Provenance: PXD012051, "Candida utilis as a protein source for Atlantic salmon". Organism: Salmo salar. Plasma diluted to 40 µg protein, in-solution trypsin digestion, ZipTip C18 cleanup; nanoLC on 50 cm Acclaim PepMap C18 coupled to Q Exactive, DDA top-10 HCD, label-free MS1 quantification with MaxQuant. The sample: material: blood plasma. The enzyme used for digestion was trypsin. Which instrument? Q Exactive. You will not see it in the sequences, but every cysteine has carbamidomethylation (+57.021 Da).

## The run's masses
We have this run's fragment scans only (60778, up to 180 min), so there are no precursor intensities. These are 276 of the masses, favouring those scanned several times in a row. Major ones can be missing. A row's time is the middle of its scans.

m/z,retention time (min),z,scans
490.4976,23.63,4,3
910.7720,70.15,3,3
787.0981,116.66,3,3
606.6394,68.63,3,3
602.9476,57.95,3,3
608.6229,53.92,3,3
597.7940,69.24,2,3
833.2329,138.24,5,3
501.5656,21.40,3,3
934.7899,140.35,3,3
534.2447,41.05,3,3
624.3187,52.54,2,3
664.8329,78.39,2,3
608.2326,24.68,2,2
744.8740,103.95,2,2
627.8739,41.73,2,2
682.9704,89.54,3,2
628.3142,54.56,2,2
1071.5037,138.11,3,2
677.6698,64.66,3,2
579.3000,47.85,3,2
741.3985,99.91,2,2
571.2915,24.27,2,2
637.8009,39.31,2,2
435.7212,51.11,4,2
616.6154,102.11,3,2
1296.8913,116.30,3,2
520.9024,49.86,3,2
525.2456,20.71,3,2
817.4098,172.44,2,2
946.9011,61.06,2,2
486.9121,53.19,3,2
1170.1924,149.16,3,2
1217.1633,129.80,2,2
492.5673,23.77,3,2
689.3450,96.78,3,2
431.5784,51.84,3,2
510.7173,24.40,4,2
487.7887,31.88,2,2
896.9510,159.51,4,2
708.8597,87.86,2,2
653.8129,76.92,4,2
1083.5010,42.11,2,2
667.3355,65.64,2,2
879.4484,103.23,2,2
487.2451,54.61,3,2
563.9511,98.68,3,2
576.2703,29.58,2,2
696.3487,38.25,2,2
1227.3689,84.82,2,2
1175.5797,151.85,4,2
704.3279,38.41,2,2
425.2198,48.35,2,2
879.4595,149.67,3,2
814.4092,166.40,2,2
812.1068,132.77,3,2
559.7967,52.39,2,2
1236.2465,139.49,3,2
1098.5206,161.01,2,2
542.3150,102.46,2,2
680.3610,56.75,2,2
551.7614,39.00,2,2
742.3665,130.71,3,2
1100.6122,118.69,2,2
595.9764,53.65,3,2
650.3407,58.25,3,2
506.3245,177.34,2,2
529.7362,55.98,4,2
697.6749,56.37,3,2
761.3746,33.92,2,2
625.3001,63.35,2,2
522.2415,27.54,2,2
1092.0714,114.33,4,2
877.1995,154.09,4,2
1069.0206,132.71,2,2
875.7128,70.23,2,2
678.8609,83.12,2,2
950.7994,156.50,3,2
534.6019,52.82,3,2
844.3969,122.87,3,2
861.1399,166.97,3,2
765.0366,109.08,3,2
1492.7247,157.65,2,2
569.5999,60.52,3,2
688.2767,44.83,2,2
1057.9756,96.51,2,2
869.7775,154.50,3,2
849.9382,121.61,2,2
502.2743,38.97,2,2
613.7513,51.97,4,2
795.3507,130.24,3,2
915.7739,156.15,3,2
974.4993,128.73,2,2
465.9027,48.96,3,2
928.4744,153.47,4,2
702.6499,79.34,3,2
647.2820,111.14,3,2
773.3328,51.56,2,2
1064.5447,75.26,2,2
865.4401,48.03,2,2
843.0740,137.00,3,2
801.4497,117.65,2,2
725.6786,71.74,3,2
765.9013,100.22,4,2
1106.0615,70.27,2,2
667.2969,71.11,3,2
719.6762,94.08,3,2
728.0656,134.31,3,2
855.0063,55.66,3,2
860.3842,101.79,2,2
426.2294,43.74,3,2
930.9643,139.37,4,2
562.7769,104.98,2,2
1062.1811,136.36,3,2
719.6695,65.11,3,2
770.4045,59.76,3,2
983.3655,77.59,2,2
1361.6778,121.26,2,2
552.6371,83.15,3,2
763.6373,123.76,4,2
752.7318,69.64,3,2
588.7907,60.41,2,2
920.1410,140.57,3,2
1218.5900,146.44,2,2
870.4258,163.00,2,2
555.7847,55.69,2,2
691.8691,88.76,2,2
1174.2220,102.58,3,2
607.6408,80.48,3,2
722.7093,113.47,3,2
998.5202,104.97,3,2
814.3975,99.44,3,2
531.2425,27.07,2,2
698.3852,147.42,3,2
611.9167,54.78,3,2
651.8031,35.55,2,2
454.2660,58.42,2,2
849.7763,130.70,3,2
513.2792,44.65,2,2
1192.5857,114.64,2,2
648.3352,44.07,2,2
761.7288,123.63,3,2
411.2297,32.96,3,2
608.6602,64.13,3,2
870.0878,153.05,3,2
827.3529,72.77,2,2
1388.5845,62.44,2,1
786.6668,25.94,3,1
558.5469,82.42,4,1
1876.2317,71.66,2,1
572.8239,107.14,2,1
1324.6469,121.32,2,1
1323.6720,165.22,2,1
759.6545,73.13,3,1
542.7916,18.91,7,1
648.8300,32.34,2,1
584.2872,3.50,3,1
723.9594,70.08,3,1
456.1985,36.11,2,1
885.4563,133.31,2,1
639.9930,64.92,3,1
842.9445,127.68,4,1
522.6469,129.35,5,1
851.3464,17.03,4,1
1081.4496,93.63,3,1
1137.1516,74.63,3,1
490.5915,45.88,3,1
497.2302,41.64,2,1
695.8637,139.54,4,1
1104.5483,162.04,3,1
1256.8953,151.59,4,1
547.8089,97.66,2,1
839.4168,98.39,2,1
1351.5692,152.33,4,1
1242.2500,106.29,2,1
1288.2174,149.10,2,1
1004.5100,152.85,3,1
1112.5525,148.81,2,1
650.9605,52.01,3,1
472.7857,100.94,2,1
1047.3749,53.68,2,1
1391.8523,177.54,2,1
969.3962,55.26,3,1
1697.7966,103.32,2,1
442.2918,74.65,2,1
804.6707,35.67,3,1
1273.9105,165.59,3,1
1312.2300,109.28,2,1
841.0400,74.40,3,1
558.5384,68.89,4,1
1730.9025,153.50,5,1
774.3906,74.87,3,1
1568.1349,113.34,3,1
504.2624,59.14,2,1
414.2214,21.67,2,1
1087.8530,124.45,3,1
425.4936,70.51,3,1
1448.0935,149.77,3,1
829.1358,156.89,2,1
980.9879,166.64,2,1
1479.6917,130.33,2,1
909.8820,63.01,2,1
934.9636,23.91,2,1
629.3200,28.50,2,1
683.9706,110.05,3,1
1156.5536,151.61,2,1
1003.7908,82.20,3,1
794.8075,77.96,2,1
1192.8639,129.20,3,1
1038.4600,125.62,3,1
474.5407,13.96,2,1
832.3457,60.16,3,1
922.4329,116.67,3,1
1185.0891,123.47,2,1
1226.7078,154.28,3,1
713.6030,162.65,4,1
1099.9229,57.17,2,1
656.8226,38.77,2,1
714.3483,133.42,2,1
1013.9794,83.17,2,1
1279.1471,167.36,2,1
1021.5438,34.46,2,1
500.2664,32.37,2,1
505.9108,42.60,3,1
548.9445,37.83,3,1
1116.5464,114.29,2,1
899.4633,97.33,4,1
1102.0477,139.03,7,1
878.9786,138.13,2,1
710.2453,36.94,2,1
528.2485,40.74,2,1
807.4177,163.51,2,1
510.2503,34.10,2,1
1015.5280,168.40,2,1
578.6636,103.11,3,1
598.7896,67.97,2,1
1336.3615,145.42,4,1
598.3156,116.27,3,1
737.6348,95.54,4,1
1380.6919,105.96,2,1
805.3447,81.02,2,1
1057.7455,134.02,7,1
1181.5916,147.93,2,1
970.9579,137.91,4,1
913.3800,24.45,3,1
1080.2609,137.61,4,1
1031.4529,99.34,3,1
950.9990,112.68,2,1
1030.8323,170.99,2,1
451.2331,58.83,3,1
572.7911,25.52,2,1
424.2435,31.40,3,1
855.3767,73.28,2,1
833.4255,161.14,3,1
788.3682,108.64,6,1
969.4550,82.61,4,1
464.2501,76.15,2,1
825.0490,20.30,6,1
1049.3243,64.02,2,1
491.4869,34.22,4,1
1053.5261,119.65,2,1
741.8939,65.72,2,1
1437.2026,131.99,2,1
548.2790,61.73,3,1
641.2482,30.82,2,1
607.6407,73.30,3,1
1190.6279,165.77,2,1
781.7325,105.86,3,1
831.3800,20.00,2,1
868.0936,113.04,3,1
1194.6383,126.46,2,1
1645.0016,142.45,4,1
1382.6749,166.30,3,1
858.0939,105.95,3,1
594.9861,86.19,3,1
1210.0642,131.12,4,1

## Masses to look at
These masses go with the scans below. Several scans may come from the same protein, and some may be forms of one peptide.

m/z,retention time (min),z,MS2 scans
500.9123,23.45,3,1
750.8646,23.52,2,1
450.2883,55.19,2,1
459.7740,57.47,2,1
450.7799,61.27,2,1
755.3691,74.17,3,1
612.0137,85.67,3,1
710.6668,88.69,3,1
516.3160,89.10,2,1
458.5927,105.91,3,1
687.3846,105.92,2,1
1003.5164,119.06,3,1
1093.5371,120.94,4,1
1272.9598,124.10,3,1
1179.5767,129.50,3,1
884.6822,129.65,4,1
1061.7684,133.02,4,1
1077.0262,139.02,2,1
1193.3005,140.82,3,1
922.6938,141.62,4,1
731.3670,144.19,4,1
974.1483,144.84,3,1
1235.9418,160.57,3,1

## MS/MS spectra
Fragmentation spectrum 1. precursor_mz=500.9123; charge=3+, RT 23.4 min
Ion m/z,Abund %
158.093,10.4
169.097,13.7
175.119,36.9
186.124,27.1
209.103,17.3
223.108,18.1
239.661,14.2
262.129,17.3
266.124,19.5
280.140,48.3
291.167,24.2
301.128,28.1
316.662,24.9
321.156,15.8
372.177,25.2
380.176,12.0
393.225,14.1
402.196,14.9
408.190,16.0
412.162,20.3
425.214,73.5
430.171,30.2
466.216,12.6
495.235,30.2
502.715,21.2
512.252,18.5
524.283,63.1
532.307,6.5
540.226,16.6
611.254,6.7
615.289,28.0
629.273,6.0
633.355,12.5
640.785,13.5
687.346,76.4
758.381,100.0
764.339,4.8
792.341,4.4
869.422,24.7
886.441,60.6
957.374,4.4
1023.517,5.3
Proposed peptide: GKEYHQAYVSYR, firm
Assignments: {"y1": 175.119, "y3": 425.214, "y4": 524.283, "y5": 687.346, "y6": 758.381, "y7": 886.441, "y8²⁺": 512.252, "b2": 186.124, "b5": 615.289, "b6²⁺": 372.177, "y1-NH3": 158.093, "y2-NH3": 321.156, "y3-NH3": 408.190, "y7-NH3": 869.422, "b2-NH3": 169.097, "prec-NH3³⁺": 495.235, "HQ internal": 266.124, "YH internal": 301.128, "EYH-H2O internal": 412.162, "EYH internal": 430.171}

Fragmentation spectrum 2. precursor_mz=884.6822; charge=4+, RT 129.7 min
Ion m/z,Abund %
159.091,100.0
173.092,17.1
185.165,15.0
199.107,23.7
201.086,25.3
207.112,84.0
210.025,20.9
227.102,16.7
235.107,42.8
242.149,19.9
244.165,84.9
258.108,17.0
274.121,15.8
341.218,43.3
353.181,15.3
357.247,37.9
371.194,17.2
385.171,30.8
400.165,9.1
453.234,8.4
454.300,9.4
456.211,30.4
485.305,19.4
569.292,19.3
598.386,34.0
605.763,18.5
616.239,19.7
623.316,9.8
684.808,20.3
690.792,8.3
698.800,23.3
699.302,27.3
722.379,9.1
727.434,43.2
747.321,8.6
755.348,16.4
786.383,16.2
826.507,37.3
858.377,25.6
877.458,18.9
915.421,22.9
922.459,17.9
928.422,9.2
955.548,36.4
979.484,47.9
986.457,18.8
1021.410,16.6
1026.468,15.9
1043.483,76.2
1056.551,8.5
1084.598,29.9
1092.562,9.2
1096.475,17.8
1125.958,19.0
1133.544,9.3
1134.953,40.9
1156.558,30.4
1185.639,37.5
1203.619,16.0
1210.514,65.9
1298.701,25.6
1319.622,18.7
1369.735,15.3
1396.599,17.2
Proposed peptide: AEGTEKTDTYNWLLCPTGEALTEEVELQLPK, firm
Assignments: {"y2": 244.165, "y3": 357.247, "y4": 485.305, "y5": 598.386, "y6": 727.434, "y7": 826.507, "y8": 955.548, "y9": 1084.598, "y10": 1185.639, "y11": 1298.701, "y12": 1369.735, "y16²⁺": 877.458, "b2": 201.086, "b3": 258.108, "b10": 1096.475, "b11": 1210.514, "b11²⁺": 605.763, "b12": 1396.599, "b12²⁺": 698.800, "b13²⁺": 755.348, "b9-H2O": 915.421, "a2": 173.092, "PT internal": 199.107, "LQ internal": 242.149, "LC internal": 274.121, "ELQ-H2O internal": 353.181, "ELQ internal": 371.194, "PTGE internal": 385.171, "PTGEA internal": 456.211, "PTGEAL internal": 569.292, "imm(W)": 159.091, "b12²⁺ M+1": 699.302}

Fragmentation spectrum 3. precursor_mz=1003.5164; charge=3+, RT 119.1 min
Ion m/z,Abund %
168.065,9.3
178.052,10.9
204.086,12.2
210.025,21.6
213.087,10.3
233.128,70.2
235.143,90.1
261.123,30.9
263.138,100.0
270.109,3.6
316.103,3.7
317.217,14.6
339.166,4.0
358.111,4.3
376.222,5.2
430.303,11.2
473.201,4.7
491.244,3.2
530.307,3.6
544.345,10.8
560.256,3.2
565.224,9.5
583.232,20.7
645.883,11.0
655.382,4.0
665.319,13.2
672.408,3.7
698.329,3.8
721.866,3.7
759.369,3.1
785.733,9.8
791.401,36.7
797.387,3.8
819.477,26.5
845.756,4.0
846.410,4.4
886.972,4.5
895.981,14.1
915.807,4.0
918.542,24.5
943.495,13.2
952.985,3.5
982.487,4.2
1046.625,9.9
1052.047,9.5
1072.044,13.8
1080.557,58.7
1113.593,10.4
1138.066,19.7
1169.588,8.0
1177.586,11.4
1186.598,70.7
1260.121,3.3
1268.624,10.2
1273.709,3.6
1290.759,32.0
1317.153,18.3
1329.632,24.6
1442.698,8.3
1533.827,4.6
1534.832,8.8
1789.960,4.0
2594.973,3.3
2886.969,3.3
Proposed peptide: YVIPYPDGPTDQQNEPFKVFQNLGLK at M+1, firm
Assignments: {"y3": 317.217, "y4": 430.303, "y5": 544.345, "y6": 672.408, "y7": 819.477, "y8": 918.542, "y9": 1046.625, "y11": 1290.759, "y11²⁺": 645.883, "y13": 1533.827, "y15": 1789.960, "y16²⁺": 952.985, "y18²⁺": 1052.047, "y19²⁺": 1080.557, "y20²⁺": 1138.066, "y21²⁺": 1186.598, "b2": 263.138, "b3": 376.222, "y6-NH3": 655.382, "y15-NH3²⁺": 886.972, "y19-NH3²⁺": 1072.044, "y21-H2O²⁺": 1177.586, "a2": 235.143, "PD internal": 213.087, "PY-CO internal": 233.128, "PY internal": 261.123, "PDG internal": 270.109, "PYPD internal": 473.201, "PDGPTD internal": 583.232, "y13 M+1": 1534.832}

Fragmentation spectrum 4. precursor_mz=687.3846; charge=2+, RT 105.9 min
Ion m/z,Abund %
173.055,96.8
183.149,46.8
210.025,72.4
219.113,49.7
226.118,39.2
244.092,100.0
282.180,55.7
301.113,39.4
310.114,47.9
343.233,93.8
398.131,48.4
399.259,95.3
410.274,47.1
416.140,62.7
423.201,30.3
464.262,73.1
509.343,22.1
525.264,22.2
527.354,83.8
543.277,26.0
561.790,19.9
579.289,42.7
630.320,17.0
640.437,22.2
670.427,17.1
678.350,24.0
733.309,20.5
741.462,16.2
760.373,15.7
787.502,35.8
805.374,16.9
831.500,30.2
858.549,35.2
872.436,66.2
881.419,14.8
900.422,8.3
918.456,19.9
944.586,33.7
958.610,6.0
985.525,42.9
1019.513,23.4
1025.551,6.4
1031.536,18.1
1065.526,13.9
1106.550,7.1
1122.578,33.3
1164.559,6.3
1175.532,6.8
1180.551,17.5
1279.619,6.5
Proposed peptide: DADKIFDLLPVK, fair
Assignments: {"y3": 343.233, "y7": 831.500, "y8": 944.586, "b5": 543.277, "b7": 805.374, "b8": 918.456, "b9": 1031.536, "b5-H2O": 525.264}

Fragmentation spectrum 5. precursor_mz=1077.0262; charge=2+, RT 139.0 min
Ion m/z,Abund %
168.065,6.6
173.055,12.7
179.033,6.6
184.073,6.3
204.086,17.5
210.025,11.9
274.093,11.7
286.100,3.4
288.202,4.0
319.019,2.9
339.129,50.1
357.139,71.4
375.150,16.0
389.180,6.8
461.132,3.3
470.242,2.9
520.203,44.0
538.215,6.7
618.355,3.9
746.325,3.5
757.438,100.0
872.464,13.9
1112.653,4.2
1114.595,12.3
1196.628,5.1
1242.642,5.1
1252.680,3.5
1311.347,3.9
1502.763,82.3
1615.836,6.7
Proposed peptide: [Carbamyl]-ETTYIPYQLEDPVLCLR, good
Assignments: {"y2": 288.202, "y6": 757.438, "y7": 872.464, "y9": 1114.595, "y10": 1242.642, "y12": 1502.763, "y13": 1615.836, "b1": 173.055, "b3": 375.150, "b4": 538.215, "b3-H2O": 357.139, "b4-H2O": 520.203, "PYQ internal": 389.180, "PVLC internal": 470.242}

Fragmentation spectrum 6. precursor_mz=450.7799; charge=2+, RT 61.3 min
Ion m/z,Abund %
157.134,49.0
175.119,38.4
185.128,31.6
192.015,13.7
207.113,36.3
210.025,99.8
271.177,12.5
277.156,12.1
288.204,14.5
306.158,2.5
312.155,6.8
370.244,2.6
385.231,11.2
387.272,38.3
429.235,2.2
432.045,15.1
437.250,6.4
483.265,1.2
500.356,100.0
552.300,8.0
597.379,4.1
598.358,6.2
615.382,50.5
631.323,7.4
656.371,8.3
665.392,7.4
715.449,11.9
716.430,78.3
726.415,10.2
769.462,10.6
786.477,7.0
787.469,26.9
Proposed peptide: LATN[Deamidated]LVIR, tentative or LATN[Deamidated]LVLR, tentative
The sequence fits with Ile and with Leu.
Assignments (top candidate): {"y1": 175.119, "y2": 288.204, "y3": 387.272, "y4": 500.356, "y5": 615.382, "y6": 716.430, "y7": 787.469, "b2": 185.128, "y2-NH3": 271.177, "y3-NH3": 370.244, "y5-NH3": 598.358, "y7-H2O": 769.462, "y7-H2O²⁺": 385.231, "a2": 157.134, "TN[Deamidated]LV internal": 429.235}

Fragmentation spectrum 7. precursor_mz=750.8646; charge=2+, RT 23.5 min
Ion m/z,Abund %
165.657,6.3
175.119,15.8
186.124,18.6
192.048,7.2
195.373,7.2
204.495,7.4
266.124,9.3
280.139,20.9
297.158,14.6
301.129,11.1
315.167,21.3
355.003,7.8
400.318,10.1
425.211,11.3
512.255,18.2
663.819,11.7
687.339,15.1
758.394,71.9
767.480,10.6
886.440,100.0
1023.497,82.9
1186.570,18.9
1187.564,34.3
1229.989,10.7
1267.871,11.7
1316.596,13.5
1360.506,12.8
The same neutral mass as scan 1, at another charge and at about the same time. Shared peaks include that scan's b2, y1, y3, y5, y6, y7 and y8²⁺.
Proposed peptide: GKEYHQAYVSYR, firm
Assignments: {"y1": 175.119, "y3": 425.211, "y5": 687.339, "y6": 758.394, "y7": 886.440, "y8": 1023.497, "y8²⁺": 512.255, "y9": 1186.570, "b2": 186.124, "b3": 315.167, "b11²⁺": 663.819, "b3-H2O": 297.158, "HQ internal": 266.124, "YH internal": 301.129}

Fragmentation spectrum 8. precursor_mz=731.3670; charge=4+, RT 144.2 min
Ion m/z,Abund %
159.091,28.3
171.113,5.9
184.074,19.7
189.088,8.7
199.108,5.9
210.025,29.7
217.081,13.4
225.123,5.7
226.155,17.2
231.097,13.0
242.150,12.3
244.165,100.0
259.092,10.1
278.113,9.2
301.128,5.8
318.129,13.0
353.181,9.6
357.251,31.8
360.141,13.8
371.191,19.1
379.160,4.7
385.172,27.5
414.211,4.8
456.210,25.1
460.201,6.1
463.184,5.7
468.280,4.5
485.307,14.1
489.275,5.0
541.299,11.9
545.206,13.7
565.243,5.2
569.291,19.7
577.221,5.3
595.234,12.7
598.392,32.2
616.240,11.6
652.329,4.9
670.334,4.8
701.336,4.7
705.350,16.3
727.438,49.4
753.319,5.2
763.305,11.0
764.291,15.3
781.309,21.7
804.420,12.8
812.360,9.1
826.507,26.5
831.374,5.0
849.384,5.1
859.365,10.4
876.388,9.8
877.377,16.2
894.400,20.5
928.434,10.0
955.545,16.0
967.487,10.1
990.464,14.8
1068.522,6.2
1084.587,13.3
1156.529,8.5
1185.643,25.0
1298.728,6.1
Proposed peptide: TDTYNWLLCPTGEALTEEVELQLPK at M+2, firm
Assignments: {"y2": 244.165, "y3": 357.251, "y4": 485.307, "y5": 598.392, "y6": 727.438, "y7": 826.507, "y8": 955.545, "y9": 1084.587, "y10": 1185.643, "y11": 1298.728, "b2": 217.081, "b3": 318.129, "b5": 595.234, "b6": 781.309, "b7": 894.400, "y2-H2O": 226.155, "y4-NH3": 468.280, "b4-H2O": 463.184, "b5-H2O": 577.221, "b6-H2O": 763.305, "b6-NH3": 764.291, "b7-H2O": 876.388, "b7-NH3": 877.377, "b8-NH3": 990.464, "a2": 189.088, "a6": 753.319, "PT-CO internal": 171.113, "PT internal": 199.108, "TE internal": 231.097, "LQ internal": 242.150, "EE internal": 259.092, "YN internal": 278.113, "NW internal": 301.128, "ELQ-H2O internal": 353.181, "TEE internal": 360.141, "ELQ internal": 371.191, "TYN internal": 379.160, "PTGE internal": 385.172, "NWL internal": 414.211, "PTGEA internal": 456.210, "TYNW internal": 565.243, "PTGEAL internal": 569.291, "imm(W)": 159.091}

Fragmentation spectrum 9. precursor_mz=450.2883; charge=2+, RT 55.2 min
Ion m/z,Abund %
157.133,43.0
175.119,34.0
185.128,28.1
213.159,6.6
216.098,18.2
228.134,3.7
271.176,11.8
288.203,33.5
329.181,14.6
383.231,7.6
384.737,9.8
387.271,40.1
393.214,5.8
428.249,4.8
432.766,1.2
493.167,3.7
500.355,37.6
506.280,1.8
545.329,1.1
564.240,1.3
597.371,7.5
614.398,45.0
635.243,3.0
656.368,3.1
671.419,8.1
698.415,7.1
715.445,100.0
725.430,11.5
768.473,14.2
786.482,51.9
Proposed peptide: LATNLVIR, tentative or LATNLVLR, tentative
The sequence fits with Ile and with Leu.
Assignments (top candidate): {"y1": 175.119, "y2": 288.203, "y3": 387.271, "y4": 500.355, "y5": 614.398, "y6": 715.445, "y7": 786.482, "b2": 185.128, "y2-NH3": 271.176, "y5-NH3": 597.371, "y6-NH3": 698.415, "y7-H2O": 768.473, "y7-H2O²⁺": 384.737, "a2": 157.133, "LV internal": 213.159, "TN internal": 216.098, "NL internal": 228.134, "TNL internal": 329.181, "TNLV internal": 428.249}

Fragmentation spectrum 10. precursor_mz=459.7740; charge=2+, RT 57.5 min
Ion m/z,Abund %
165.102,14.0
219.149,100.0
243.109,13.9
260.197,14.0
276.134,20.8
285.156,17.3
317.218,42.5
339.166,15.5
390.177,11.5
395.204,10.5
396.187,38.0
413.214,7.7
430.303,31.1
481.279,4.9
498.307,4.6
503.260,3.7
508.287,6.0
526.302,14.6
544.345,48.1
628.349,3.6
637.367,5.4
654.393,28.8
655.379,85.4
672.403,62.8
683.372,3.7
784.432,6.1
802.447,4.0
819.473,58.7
Proposed peptide: VFQNLGLK, firm
Assignments: {"y2": 260.197, "y3": 317.218, "y4": 430.303, "y5": 544.345, "y6": 672.403, "y7": 819.473, "y6-NH3": 655.379, "y7-NH3": 802.447, "a2": 219.149, "QN internal": 243.109, "FQ internal": 276.134, "NLG internal": 285.156, "FQN internal": 390.177, "QNLG internal": 413.214, "FQNL internal": 503.260}

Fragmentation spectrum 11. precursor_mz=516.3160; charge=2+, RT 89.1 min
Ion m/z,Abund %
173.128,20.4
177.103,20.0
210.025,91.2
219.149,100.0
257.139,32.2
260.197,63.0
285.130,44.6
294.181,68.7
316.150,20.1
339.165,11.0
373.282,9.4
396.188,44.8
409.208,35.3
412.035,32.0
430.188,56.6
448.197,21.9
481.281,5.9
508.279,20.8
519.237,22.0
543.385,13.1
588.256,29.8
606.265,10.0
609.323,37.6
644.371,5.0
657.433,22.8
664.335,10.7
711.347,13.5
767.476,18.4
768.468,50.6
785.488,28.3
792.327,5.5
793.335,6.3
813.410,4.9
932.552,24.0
Relative to scan 10, the neutral mass is about 113.08 Da heavier. Shifted by that mass: scan 10's y2 to 373.282 (y3 here), y4 to 543.385 (y5 here), y5 to 657.433 (y6 here), y6 to 785.488 (y7 here), y7 to 932.552 (y8 here).
Proposed peptide: VFQNLGLKL, firm
Assignments: {"y2": 260.197, "y3": 373.282, "y5": 543.385, "y6": 657.433, "y7": 785.488, "y8": 932.552, "y7-NH3": 768.468, "a2": 219.149}

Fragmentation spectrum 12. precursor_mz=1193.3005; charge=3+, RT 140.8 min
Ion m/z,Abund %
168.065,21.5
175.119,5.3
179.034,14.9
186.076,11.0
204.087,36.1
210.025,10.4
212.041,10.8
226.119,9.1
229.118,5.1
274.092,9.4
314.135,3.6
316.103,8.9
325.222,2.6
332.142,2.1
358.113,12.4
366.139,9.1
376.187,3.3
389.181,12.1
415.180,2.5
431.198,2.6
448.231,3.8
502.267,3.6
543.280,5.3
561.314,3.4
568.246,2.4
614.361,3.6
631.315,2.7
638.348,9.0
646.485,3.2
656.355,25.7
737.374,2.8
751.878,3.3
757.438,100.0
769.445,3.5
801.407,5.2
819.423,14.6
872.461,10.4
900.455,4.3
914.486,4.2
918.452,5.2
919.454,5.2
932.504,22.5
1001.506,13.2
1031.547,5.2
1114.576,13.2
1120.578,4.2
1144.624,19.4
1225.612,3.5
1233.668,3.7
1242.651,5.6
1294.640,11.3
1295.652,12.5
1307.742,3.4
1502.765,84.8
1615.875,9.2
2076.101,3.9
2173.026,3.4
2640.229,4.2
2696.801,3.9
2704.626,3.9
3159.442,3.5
Against scan 5, the neutral mass is about 1424.84 Da heavier. Recurring here: that scan's y6, y7, y9, y10 and y12.
Proposed peptide: LDADKIFDLLPVKETTYIPYQLEDPVLCLR, firm
Assignments: {"y1": 175.119, "y3": 448.231, "y4": 561.314, "y6": 757.438, "y7": 872.461, "y8": 1001.506, "y9": 1114.576, "y10": 1242.651, "y12": 1502.765, "y12²⁺": 751.878, "y13": 1615.875, "b2": 229.118, "b4": 415.180, "b5": 543.280, "b6": 656.355, "b8": 918.452, "b9": 1031.547, "b10": 1144.624, "b18": 2076.101, "y10-NH3": 1225.612, "b6-H2O": 638.348, "b8-H2O": 900.455, "ETT-H2O internal": 314.135, "PVK internal": 325.222, "ETT internal": 332.142, "IFD internal": 376.187, "PYQ internal": 389.181, "IPYQ internal": 502.267, "b8 M+1": 919.454}

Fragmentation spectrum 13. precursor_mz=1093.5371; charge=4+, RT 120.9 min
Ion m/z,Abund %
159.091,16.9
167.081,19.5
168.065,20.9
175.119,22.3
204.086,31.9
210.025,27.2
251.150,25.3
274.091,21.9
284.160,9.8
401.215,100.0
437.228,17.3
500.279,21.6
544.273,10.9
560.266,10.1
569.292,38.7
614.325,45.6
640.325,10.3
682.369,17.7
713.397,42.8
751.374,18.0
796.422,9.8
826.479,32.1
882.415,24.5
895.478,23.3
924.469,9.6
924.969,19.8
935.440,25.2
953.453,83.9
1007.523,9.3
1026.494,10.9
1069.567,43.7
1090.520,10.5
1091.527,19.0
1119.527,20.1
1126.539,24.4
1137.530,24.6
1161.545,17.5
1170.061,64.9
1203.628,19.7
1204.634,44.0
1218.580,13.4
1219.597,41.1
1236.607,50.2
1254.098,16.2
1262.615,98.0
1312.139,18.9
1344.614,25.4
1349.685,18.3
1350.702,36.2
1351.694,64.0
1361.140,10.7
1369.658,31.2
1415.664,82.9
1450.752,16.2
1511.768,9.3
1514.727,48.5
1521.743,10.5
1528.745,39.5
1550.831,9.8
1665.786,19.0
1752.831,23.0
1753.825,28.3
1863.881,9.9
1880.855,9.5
Proposed peptide: KTFSWTMAPSVLGDLNVSVSAEAVQSHIACDNEIVNVPER, firm
Assignments: {"y1": 175.119, "y3": 401.215, "y4": 500.279, "y5": 614.325, "y6": 713.397, "y7": 826.479, "y9": 1069.567, "y11": 1344.614, "y12": 1415.664, "y13": 1528.745, "y14": 1665.786, "y15": 1752.831, "y16": 1880.855, "y19²⁺": 1090.520, "y23²⁺": 1262.615, "y24²⁺": 1312.139, "b6": 751.374, "b7": 882.415, "b8": 953.453, "b10": 1137.530, "b11": 1236.607, "b12": 1349.685, "b14": 1521.743, "b17²⁺": 924.469, "y16-NH3": 1863.881, "y23-NH3²⁺": 1254.098, "b8-H2O": 935.440, "b10-H2O": 1119.527, "b10-H2O²⁺": 560.266, "b11-H2O": 1218.580, "b11-NH3": 1219.597, "HI internal": 251.150, "PSV internal": 284.160, "PSVLGD internal": 569.292, "imm(W)": 159.091, "b17²⁺ M+1": 924.969, "y15 M+1": 1753.825}

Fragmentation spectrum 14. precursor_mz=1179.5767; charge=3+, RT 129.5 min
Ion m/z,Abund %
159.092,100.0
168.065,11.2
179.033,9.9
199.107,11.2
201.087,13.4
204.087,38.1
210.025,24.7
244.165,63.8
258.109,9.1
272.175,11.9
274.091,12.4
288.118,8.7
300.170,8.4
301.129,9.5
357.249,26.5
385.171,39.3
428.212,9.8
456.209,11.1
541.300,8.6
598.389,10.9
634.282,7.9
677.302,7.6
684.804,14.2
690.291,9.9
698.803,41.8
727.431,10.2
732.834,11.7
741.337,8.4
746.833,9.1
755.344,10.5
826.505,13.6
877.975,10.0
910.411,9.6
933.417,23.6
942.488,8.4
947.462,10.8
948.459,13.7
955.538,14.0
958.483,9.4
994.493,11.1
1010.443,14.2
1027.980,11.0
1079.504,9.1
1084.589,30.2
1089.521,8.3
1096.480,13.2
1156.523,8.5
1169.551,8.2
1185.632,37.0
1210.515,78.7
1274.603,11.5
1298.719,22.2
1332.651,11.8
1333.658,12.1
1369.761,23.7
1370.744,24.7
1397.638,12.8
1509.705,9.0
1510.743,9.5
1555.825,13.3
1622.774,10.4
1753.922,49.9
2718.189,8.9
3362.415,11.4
Proposed peptide: AEGTEKTDTYNWLLCPTGEALTEEVELQLPK at M+1, firm
Assignments: {"y2": 244.165, "y3": 357.249, "y5": 598.389, "y6": 727.431, "y7": 826.505, "y8": 955.538, "y9": 1084.589, "y10": 1185.632, "y11": 1298.719, "y12": 1369.761, "y14": 1555.825, "y16": 1753.922, "b2": 201.087, "b3": 258.109, "b9": 933.417, "b10": 1096.480, "b11": 1210.515, "b12²⁺": 698.803, "b13": 1509.705, "b13²⁺": 755.344, "b14": 1622.774, "b12-NH3²⁺": 690.291, "b13-NH3²⁺": 746.833, "PT internal": 199.107, "WL-CO internal": 272.175, "EGT internal": 288.118, "WL internal": 300.170, "NW internal": 301.129, "PTGE internal": 385.171, "PTGEA internal": 456.209, "imm(W)": 159.092}

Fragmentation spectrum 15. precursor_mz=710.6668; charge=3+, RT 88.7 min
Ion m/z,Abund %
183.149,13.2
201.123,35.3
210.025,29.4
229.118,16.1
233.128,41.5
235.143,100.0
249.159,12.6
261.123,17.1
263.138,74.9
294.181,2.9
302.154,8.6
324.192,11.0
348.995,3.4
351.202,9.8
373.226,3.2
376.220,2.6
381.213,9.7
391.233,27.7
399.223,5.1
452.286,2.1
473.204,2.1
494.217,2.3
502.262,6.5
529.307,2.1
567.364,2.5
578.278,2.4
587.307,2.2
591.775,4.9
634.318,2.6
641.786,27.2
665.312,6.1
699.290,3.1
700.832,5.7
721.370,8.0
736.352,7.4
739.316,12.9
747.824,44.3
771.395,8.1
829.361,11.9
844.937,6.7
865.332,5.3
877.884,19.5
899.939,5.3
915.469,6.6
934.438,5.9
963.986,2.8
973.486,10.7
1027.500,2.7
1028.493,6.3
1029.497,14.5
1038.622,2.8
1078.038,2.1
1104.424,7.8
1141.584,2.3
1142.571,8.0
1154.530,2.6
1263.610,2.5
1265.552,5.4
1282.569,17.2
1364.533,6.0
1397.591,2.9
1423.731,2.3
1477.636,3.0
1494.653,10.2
Proposed peptide: YVIPYPDGPTDQQNEPFK, carrying a sodium ion in place of a proton (+21.982 Da) at an undetermined site, good
Assignments: {"y2": 294.181, "y3": 391.233, "y5": 634.318, "y11": 1282.569, "y11²⁺": 641.786, "y12": 1397.591, "y13": 1494.653, "y13²⁺": 747.824, "y14²⁺": 829.361, "y15²⁺": 877.884, "b2": 263.138, "b3": 376.220, "y4-H2O": 502.262, "y11-NH3": 1265.552, "y13-NH3²⁺": 739.316, "a2": 235.143, "PY-CO internal": 233.128, "PY internal": 261.123, "PYPD internal": 473.204}

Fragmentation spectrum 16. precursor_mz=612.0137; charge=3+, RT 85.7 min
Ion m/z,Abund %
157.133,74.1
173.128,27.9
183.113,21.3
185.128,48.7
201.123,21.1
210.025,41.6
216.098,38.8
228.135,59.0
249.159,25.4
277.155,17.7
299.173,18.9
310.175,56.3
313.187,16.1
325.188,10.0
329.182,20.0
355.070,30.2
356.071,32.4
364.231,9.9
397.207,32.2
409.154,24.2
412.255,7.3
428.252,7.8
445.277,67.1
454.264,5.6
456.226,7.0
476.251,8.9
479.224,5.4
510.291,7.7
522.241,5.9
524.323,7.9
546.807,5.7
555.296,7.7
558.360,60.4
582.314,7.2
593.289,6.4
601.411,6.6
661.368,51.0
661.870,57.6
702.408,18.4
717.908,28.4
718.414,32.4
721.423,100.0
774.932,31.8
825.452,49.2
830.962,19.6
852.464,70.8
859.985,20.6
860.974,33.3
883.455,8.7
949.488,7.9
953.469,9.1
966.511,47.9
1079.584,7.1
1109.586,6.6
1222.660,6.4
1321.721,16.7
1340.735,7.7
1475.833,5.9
Proposed peptide: LATNLVIRVPSCLSYK, tentative or LATNLVLRVPSCLSYK, tentative
The sequence fits with Ile and with Leu.
Assignments (top candidate): {"y2": 310.175, "y3": 397.207, "y4": 510.291, "y8": 953.469, "y9": 1109.586, "y9²⁺": 555.296, "y10": 1222.660, "y11": 1321.721, "y11²⁺": 661.368, "y12²⁺": 717.908, "y13²⁺": 774.932, "y14²⁺": 825.452, "y15²⁺": 860.974, "b2": 185.128, "y15-NH3²⁺": 852.464, "a2": 157.133, "TNL internal": 329.182, "TNLV internal": 428.252, "y11²⁺ M+1": 661.870, "y12²⁺ M+1": 718.414}

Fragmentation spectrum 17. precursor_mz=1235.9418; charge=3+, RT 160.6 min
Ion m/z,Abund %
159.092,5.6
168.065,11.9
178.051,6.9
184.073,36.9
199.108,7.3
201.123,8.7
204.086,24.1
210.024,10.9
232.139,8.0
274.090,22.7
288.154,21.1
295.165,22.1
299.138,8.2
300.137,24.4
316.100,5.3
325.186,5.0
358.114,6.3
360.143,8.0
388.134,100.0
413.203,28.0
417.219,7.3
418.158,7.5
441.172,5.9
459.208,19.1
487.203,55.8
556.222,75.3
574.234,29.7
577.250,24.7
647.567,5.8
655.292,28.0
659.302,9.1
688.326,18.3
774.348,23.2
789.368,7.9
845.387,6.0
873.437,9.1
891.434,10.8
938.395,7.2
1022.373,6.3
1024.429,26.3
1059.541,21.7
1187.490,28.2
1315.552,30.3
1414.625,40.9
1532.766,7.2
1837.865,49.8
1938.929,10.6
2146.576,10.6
Proposed peptide: CIM[Oxidation]VSVTPAPSLDYTLTPLNVVQYSSCLCANGR at M+3, fair or CIMVSVTP[Oxidation]APSLDYTLTPLNVVQYSSCLCANGR at M+3, speculative or CIMVSVTPAP[Oxidation]SLDYTLTPLNVVQYSSCLCANGR at M+3, speculative
Too few site-determining ions to place the modification firmly.
Assignments (top candidate): {"y2": 232.139, "y4": 417.219, "y5": 577.250, "y9": 1024.429, "y10": 1187.490, "y11": 1315.552, "y12": 1414.625, "y16": 1837.865, "y17": 1938.929, "b7-H2O": 789.368, "SVT internal": 288.154, "PLN internal": 325.186, "PSLD internal": 413.203}

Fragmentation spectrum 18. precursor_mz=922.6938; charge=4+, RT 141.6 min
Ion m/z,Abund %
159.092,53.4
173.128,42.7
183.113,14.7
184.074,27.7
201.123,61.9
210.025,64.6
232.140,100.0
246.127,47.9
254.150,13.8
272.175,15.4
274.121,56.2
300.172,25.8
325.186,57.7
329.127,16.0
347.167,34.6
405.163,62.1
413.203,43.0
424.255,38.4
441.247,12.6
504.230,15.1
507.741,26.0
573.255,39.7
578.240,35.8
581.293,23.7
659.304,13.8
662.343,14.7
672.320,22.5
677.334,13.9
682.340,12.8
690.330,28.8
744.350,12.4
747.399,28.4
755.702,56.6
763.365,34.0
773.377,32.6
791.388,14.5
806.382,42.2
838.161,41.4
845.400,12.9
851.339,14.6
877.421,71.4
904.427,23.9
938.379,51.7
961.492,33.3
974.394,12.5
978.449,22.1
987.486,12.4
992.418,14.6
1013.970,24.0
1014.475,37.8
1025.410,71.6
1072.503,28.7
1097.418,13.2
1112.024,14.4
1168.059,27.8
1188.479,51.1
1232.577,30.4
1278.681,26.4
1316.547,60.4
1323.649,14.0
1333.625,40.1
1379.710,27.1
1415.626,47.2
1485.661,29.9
Proposed peptide: CIMVSVTPAPSLDYTLTPLNVVQYSSCLCAN[Deamidated]GR, good
Assignments: {"y2": 232.140, "y3": 347.167, "y5": 578.240, "y7": 851.339, "y8": 938.379, "y9": 1025.410, "y10": 1188.479, "y11": 1316.547, "y12": 1415.626, "b2": 274.121, "b3": 405.163, "b4": 504.230, "b6": 690.330, "b7": 791.388, "b5-H2O": 573.255, "b6-H2O": 672.320, "b7-H2O": 773.377, "a2": 246.127, "PLN internal": 325.186, "PSLD internal": 413.203, "PLNV internal": 424.255, "NVVQ internal": 441.247, "PAPSLD internal": 581.293}

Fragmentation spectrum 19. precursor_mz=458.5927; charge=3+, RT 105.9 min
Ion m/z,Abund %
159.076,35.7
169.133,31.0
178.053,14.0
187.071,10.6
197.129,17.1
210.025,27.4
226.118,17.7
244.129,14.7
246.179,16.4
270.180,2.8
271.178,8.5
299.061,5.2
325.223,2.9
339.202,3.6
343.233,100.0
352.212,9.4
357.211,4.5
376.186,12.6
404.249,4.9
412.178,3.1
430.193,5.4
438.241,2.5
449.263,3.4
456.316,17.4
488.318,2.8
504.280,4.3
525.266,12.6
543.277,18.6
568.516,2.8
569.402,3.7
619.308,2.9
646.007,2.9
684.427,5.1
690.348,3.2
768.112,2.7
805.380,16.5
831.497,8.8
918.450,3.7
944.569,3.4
Proposed peptide: DADKIFDLLPVK, firm
Assignments: {"y2": 246.179, "y3": 343.233, "y4": 456.316, "y5": 569.402, "y6": 684.427, "y7": 831.497, "y8": 944.569, "b2": 187.071, "b4": 430.193, "b5": 543.277, "b6": 690.348, "b7": 805.380, "b8": 918.450, "y3-H2O": 325.223, "b4-H2O": 412.178, "b5-H2O": 525.266, "a2": 159.076, "PV-CO internal": 169.133, "PV internal": 197.129, "DK internal": 244.129, "DKI internal": 357.211, "IFD internal": 376.186, "DKIF internal": 504.280}

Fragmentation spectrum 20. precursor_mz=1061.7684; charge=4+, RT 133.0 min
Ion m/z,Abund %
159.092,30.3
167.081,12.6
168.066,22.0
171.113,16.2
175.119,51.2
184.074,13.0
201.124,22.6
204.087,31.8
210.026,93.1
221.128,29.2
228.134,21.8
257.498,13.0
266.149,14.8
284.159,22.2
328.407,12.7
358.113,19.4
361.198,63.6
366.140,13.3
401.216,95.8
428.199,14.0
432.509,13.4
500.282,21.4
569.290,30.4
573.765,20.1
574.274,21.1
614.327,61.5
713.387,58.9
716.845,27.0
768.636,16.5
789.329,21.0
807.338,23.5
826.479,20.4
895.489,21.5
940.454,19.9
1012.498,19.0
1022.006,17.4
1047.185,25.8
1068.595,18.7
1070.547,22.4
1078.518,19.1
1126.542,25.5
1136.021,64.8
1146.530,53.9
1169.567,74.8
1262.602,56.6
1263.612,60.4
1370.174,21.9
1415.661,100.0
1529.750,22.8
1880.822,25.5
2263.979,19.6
Proposed peptide: TFSWTMAPSVLGDLNVSVSAEAVQSHIACDNEIVNVPER at M+1, tentative
Assignments: {"y1": 175.119, "y3": 401.216, "y4": 500.282, "y5": 614.327, "y6": 713.387, "y7": 826.479, "y12": 1415.661, "y21²⁺": 1169.567, "y23²⁺": 1262.602, "b7-H2O": 807.338, "a2": 221.128, "PSV-H2O internal": 266.149, "PSV internal": 284.159, "PSVLGD internal": 569.290, "imm(W)": 159.092}

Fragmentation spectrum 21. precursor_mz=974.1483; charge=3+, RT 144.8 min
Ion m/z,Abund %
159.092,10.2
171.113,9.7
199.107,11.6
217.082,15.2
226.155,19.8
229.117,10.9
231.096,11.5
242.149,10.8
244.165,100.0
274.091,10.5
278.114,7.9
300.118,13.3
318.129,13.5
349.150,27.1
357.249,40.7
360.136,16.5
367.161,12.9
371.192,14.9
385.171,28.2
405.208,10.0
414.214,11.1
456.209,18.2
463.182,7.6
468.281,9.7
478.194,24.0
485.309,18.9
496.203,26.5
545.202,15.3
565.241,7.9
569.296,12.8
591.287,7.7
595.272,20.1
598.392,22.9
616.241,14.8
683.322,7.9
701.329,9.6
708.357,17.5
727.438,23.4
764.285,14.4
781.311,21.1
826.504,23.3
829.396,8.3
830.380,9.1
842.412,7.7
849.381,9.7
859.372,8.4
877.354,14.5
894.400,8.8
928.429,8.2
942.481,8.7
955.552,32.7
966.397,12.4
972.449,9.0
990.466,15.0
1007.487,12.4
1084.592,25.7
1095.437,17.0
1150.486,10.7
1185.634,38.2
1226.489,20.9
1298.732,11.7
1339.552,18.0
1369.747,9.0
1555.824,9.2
Against scan 2, this peptide measures about 615.28 Da lighter. Recurring here: that scan's y4, y5, y6, y7, y8, y9, y10 and y12. Moved by the same mass: scan 2's b12 to 781.311 (b6 here).
Proposed peptide: TDTYNWLLCPTGEALTEEVELQLPK, firm
Assignments: {"y2": 244.165, "y3": 357.249, "y4": 485.309, "y5": 598.392, "y6": 727.438, "y7": 826.504, "y8": 955.552, "y9": 1084.592, "y10": 1185.634, "y11": 1298.732, "y12": 1369.747, "y14": 1555.824, "b2": 217.082, "b3": 318.129, "b6": 781.311, "b7": 894.400, "b8": 1007.487, "y2-H2O": 226.155, "y4-NH3": 468.281, "b3-H2O": 300.118, "b4-H2O": 463.182, "b6-NH3": 764.285, "b8-NH3": 990.466, "b9-NH3": 1150.486, "PT-CO internal": 171.113, "PT internal": 199.107, "EV internal": 229.117, "TE internal": 231.096, "LQ internal": 242.149, "YN internal": 278.114, "ELQ internal": 371.192, "PTGE internal": 385.171, "NWL internal": 414.214, "PTGEA internal": 456.209, "TYNW internal": 565.241, "PTGEAL internal": 569.296, "imm(W)": 159.092}

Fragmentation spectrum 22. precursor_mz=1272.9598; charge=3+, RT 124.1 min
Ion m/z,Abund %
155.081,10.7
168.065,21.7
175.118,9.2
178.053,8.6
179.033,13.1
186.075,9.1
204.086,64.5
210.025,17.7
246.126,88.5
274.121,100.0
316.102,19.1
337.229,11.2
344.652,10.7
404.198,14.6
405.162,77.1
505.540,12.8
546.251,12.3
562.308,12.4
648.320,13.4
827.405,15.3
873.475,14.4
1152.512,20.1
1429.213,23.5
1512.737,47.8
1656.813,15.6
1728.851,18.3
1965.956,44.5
Proposed peptide: CIMVSVTPAPSLDYTLTPLNVVQYSSCLCANGRK at M+2, tentative
Assignments: {"y10": 1152.512, "y17": 1965.956, "y27²⁺": 1512.737, "b2": 274.121, "b3": 405.162, "a2": 246.126}

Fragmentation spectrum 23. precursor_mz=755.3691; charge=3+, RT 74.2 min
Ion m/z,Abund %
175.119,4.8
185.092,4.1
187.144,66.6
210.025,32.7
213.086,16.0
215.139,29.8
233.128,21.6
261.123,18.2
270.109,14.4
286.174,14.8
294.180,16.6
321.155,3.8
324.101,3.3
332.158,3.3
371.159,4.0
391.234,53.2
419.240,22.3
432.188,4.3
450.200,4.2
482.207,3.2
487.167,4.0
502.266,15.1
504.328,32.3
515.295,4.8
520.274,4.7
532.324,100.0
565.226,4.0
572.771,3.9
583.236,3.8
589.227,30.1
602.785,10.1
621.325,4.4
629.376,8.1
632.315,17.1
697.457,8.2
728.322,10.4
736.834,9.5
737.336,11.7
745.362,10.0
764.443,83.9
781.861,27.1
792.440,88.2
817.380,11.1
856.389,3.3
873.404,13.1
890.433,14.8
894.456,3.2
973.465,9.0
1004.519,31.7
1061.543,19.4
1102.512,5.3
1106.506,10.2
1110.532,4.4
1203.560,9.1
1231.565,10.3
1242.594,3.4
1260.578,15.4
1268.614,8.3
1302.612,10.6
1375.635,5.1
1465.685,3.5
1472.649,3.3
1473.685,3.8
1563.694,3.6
Proposed peptide: RYVIPYPDGPTDQQNEPFK, firm
Assignments: {"y2": 294.180, "y3": 391.234, "y4": 520.274, "y7": 890.433, "y9": 1106.506, "y10": 1203.560, "y11": 1260.578, "y13": 1472.649, "y13²⁺": 736.834, "b3": 419.240, "b4": 532.324, "b5": 629.376, "b6": 792.440, "b8": 1004.519, "b9": 1061.543, "y4-H2O": 502.266, "y7-NH3": 873.404, "y13-NH3²⁺": 728.322, "b4-NH3": 515.295, "b11-H2O²⁺": 621.325, "a4": 504.328, "a6": 764.443, "PD-CO internal": 185.092, "PD internal": 213.086, "PY-CO internal": 233.128, "PY internal": 261.123, "PDG internal": 270.109, "PDGPTD internal": 583.236, "y13²⁺ M+1": 737.336}

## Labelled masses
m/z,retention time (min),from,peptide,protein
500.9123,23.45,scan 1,GKEYHQAYVSYR,Alpha-2-macroglobulin isoform X2 (A0ABM3FAW6)
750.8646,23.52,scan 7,GKEYHQAYVSYR,Alpha-2-macroglobulin isoform X2 (A0ABM3FAW6)
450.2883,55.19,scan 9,LATNLVIR (I or L uncertain),Alpha-2-macroglobulin isoform X2 (A0ABM3FAW6)
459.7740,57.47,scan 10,VFQNLGLK,Alpha-2-macroglobulin isoform X2 (A0ABM3FAW6)
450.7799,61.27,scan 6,LATN[Deamidated]LVIR (I or L uncertain),Alpha-2-macroglobulin isoform X2 (A0ABM3FAW6)
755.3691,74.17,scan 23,RYVIPYPDGPTDQQNEPFK,Alpha-2-macroglobulin isoform X2 (A0ABM3FAW6)
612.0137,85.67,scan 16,LATNLVIRVPSCLSYK (I or L uncertain),Alpha-2-macroglobulin isoform X2 (A0ABM3FAW6)
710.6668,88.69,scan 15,YVIPYPDGPTDQQNEPFK + a sodium ion in place of a proton (+21.982 Da) (site open),Alpha-2-macroglobulin isoform X2 (A0ABM3FAW6)
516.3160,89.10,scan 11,VFQNLGLKL,Alpha-2-macroglobulin isoform X2 (A0ABM3FAW6)
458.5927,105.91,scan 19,DADKIFDLLPVK,Alpha-2-macroglobulin isoform X2 (A0ABM3FAW6)
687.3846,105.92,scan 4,DADKIFDLLPVK (uncertain),"Alpha-2-macroglobulin isoform X2 (A0ABM3FAW6), if the peptide is right"
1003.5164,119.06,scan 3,YVIPYPDGPTDQQNEPFKVFQNLGLK at M+1,Alpha-2-macroglobulin isoform X2 (A0ABM3FAW6)
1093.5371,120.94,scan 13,KTFSWTMAPSVLGDLNVSVSAEAVQSHIACDNEIVNVPER,Alpha-2-macroglobulin isoform X2 (A0ABM3FAW6)
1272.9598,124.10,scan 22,CIMVSVTPAPSLDYTLTPLNVVQYSSCLCANGRK at M+2 (uncertain),"Alpha-2-macroglobulin isoform X2 (A0ABM3FAW6), if the peptide is right"
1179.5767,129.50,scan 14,AEGTEKTDTYNWLLCPTGEALTEEVELQLPK at M+1,Alpha-2-macroglobulin isoform X2 (A0ABM3FAW6)
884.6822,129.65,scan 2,AEGTEKTDTYNWLLCPTGEALTEEVELQLPK,Alpha-2-macroglobulin isoform X2 (A0ABM3FAW6)
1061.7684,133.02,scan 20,TFSWTMAPSVLGDLNVSVSAEAVQSHIACDNEIVNVPER at M+1 (uncertain),"Alpha-2-macroglobulin isoform X2 (A0ABM3FAW6), if the peptide is right"
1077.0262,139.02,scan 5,[Carbamyl]-ETTYIPYQLEDPVLCLR,Alpha-2-macroglobulin isoform X2 (A0ABM3FAW6)
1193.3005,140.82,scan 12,LDADKIFDLLPVKETTYIPYQLEDPVLCLR,Alpha-2-macroglobulin isoform X2 (A0ABM3FAW6)
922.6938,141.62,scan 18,CIMVSVTPAPSLDYTLTPLNVVQYSSCLCAN[Deamidated]GR,Alpha-2-macroglobulin isoform X2 (A0ABM3FAW6)
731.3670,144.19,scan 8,TDTYNWLLCPTGEALTEEVELQLPK at M+2,Alpha-2-macroglobulin isoform X2 (A0ABM3FAW6)
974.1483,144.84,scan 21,TDTYNWLLCPTGEALTEEVELQLPK,Alpha-2-macroglobulin isoform X2 (A0ABM3FAW6)
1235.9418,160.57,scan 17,CIM[Oxidation]VSVTPAPSLDYTLTPLNVVQYSSCLCANGR at M+3 (site uncertain),Alpha-2-macroglobulin isoform X2 (A0ABM3FAW6)

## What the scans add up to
- Scans 1, 2, 3, 5, 6, 7, 8, 9, 10, 11, 12, 13, 14, 15, 16, 17, 18, 19, 21 and 23: 15 peptides of Alpha-2-macroglobulin isoform X2 (LOC106612536, A0ABM3FAW6). These scans cover residues 629-658, 663-717, 838-910 and 924-954 of its 1463 residues. Scans 4, 20 and 22 may belong here too.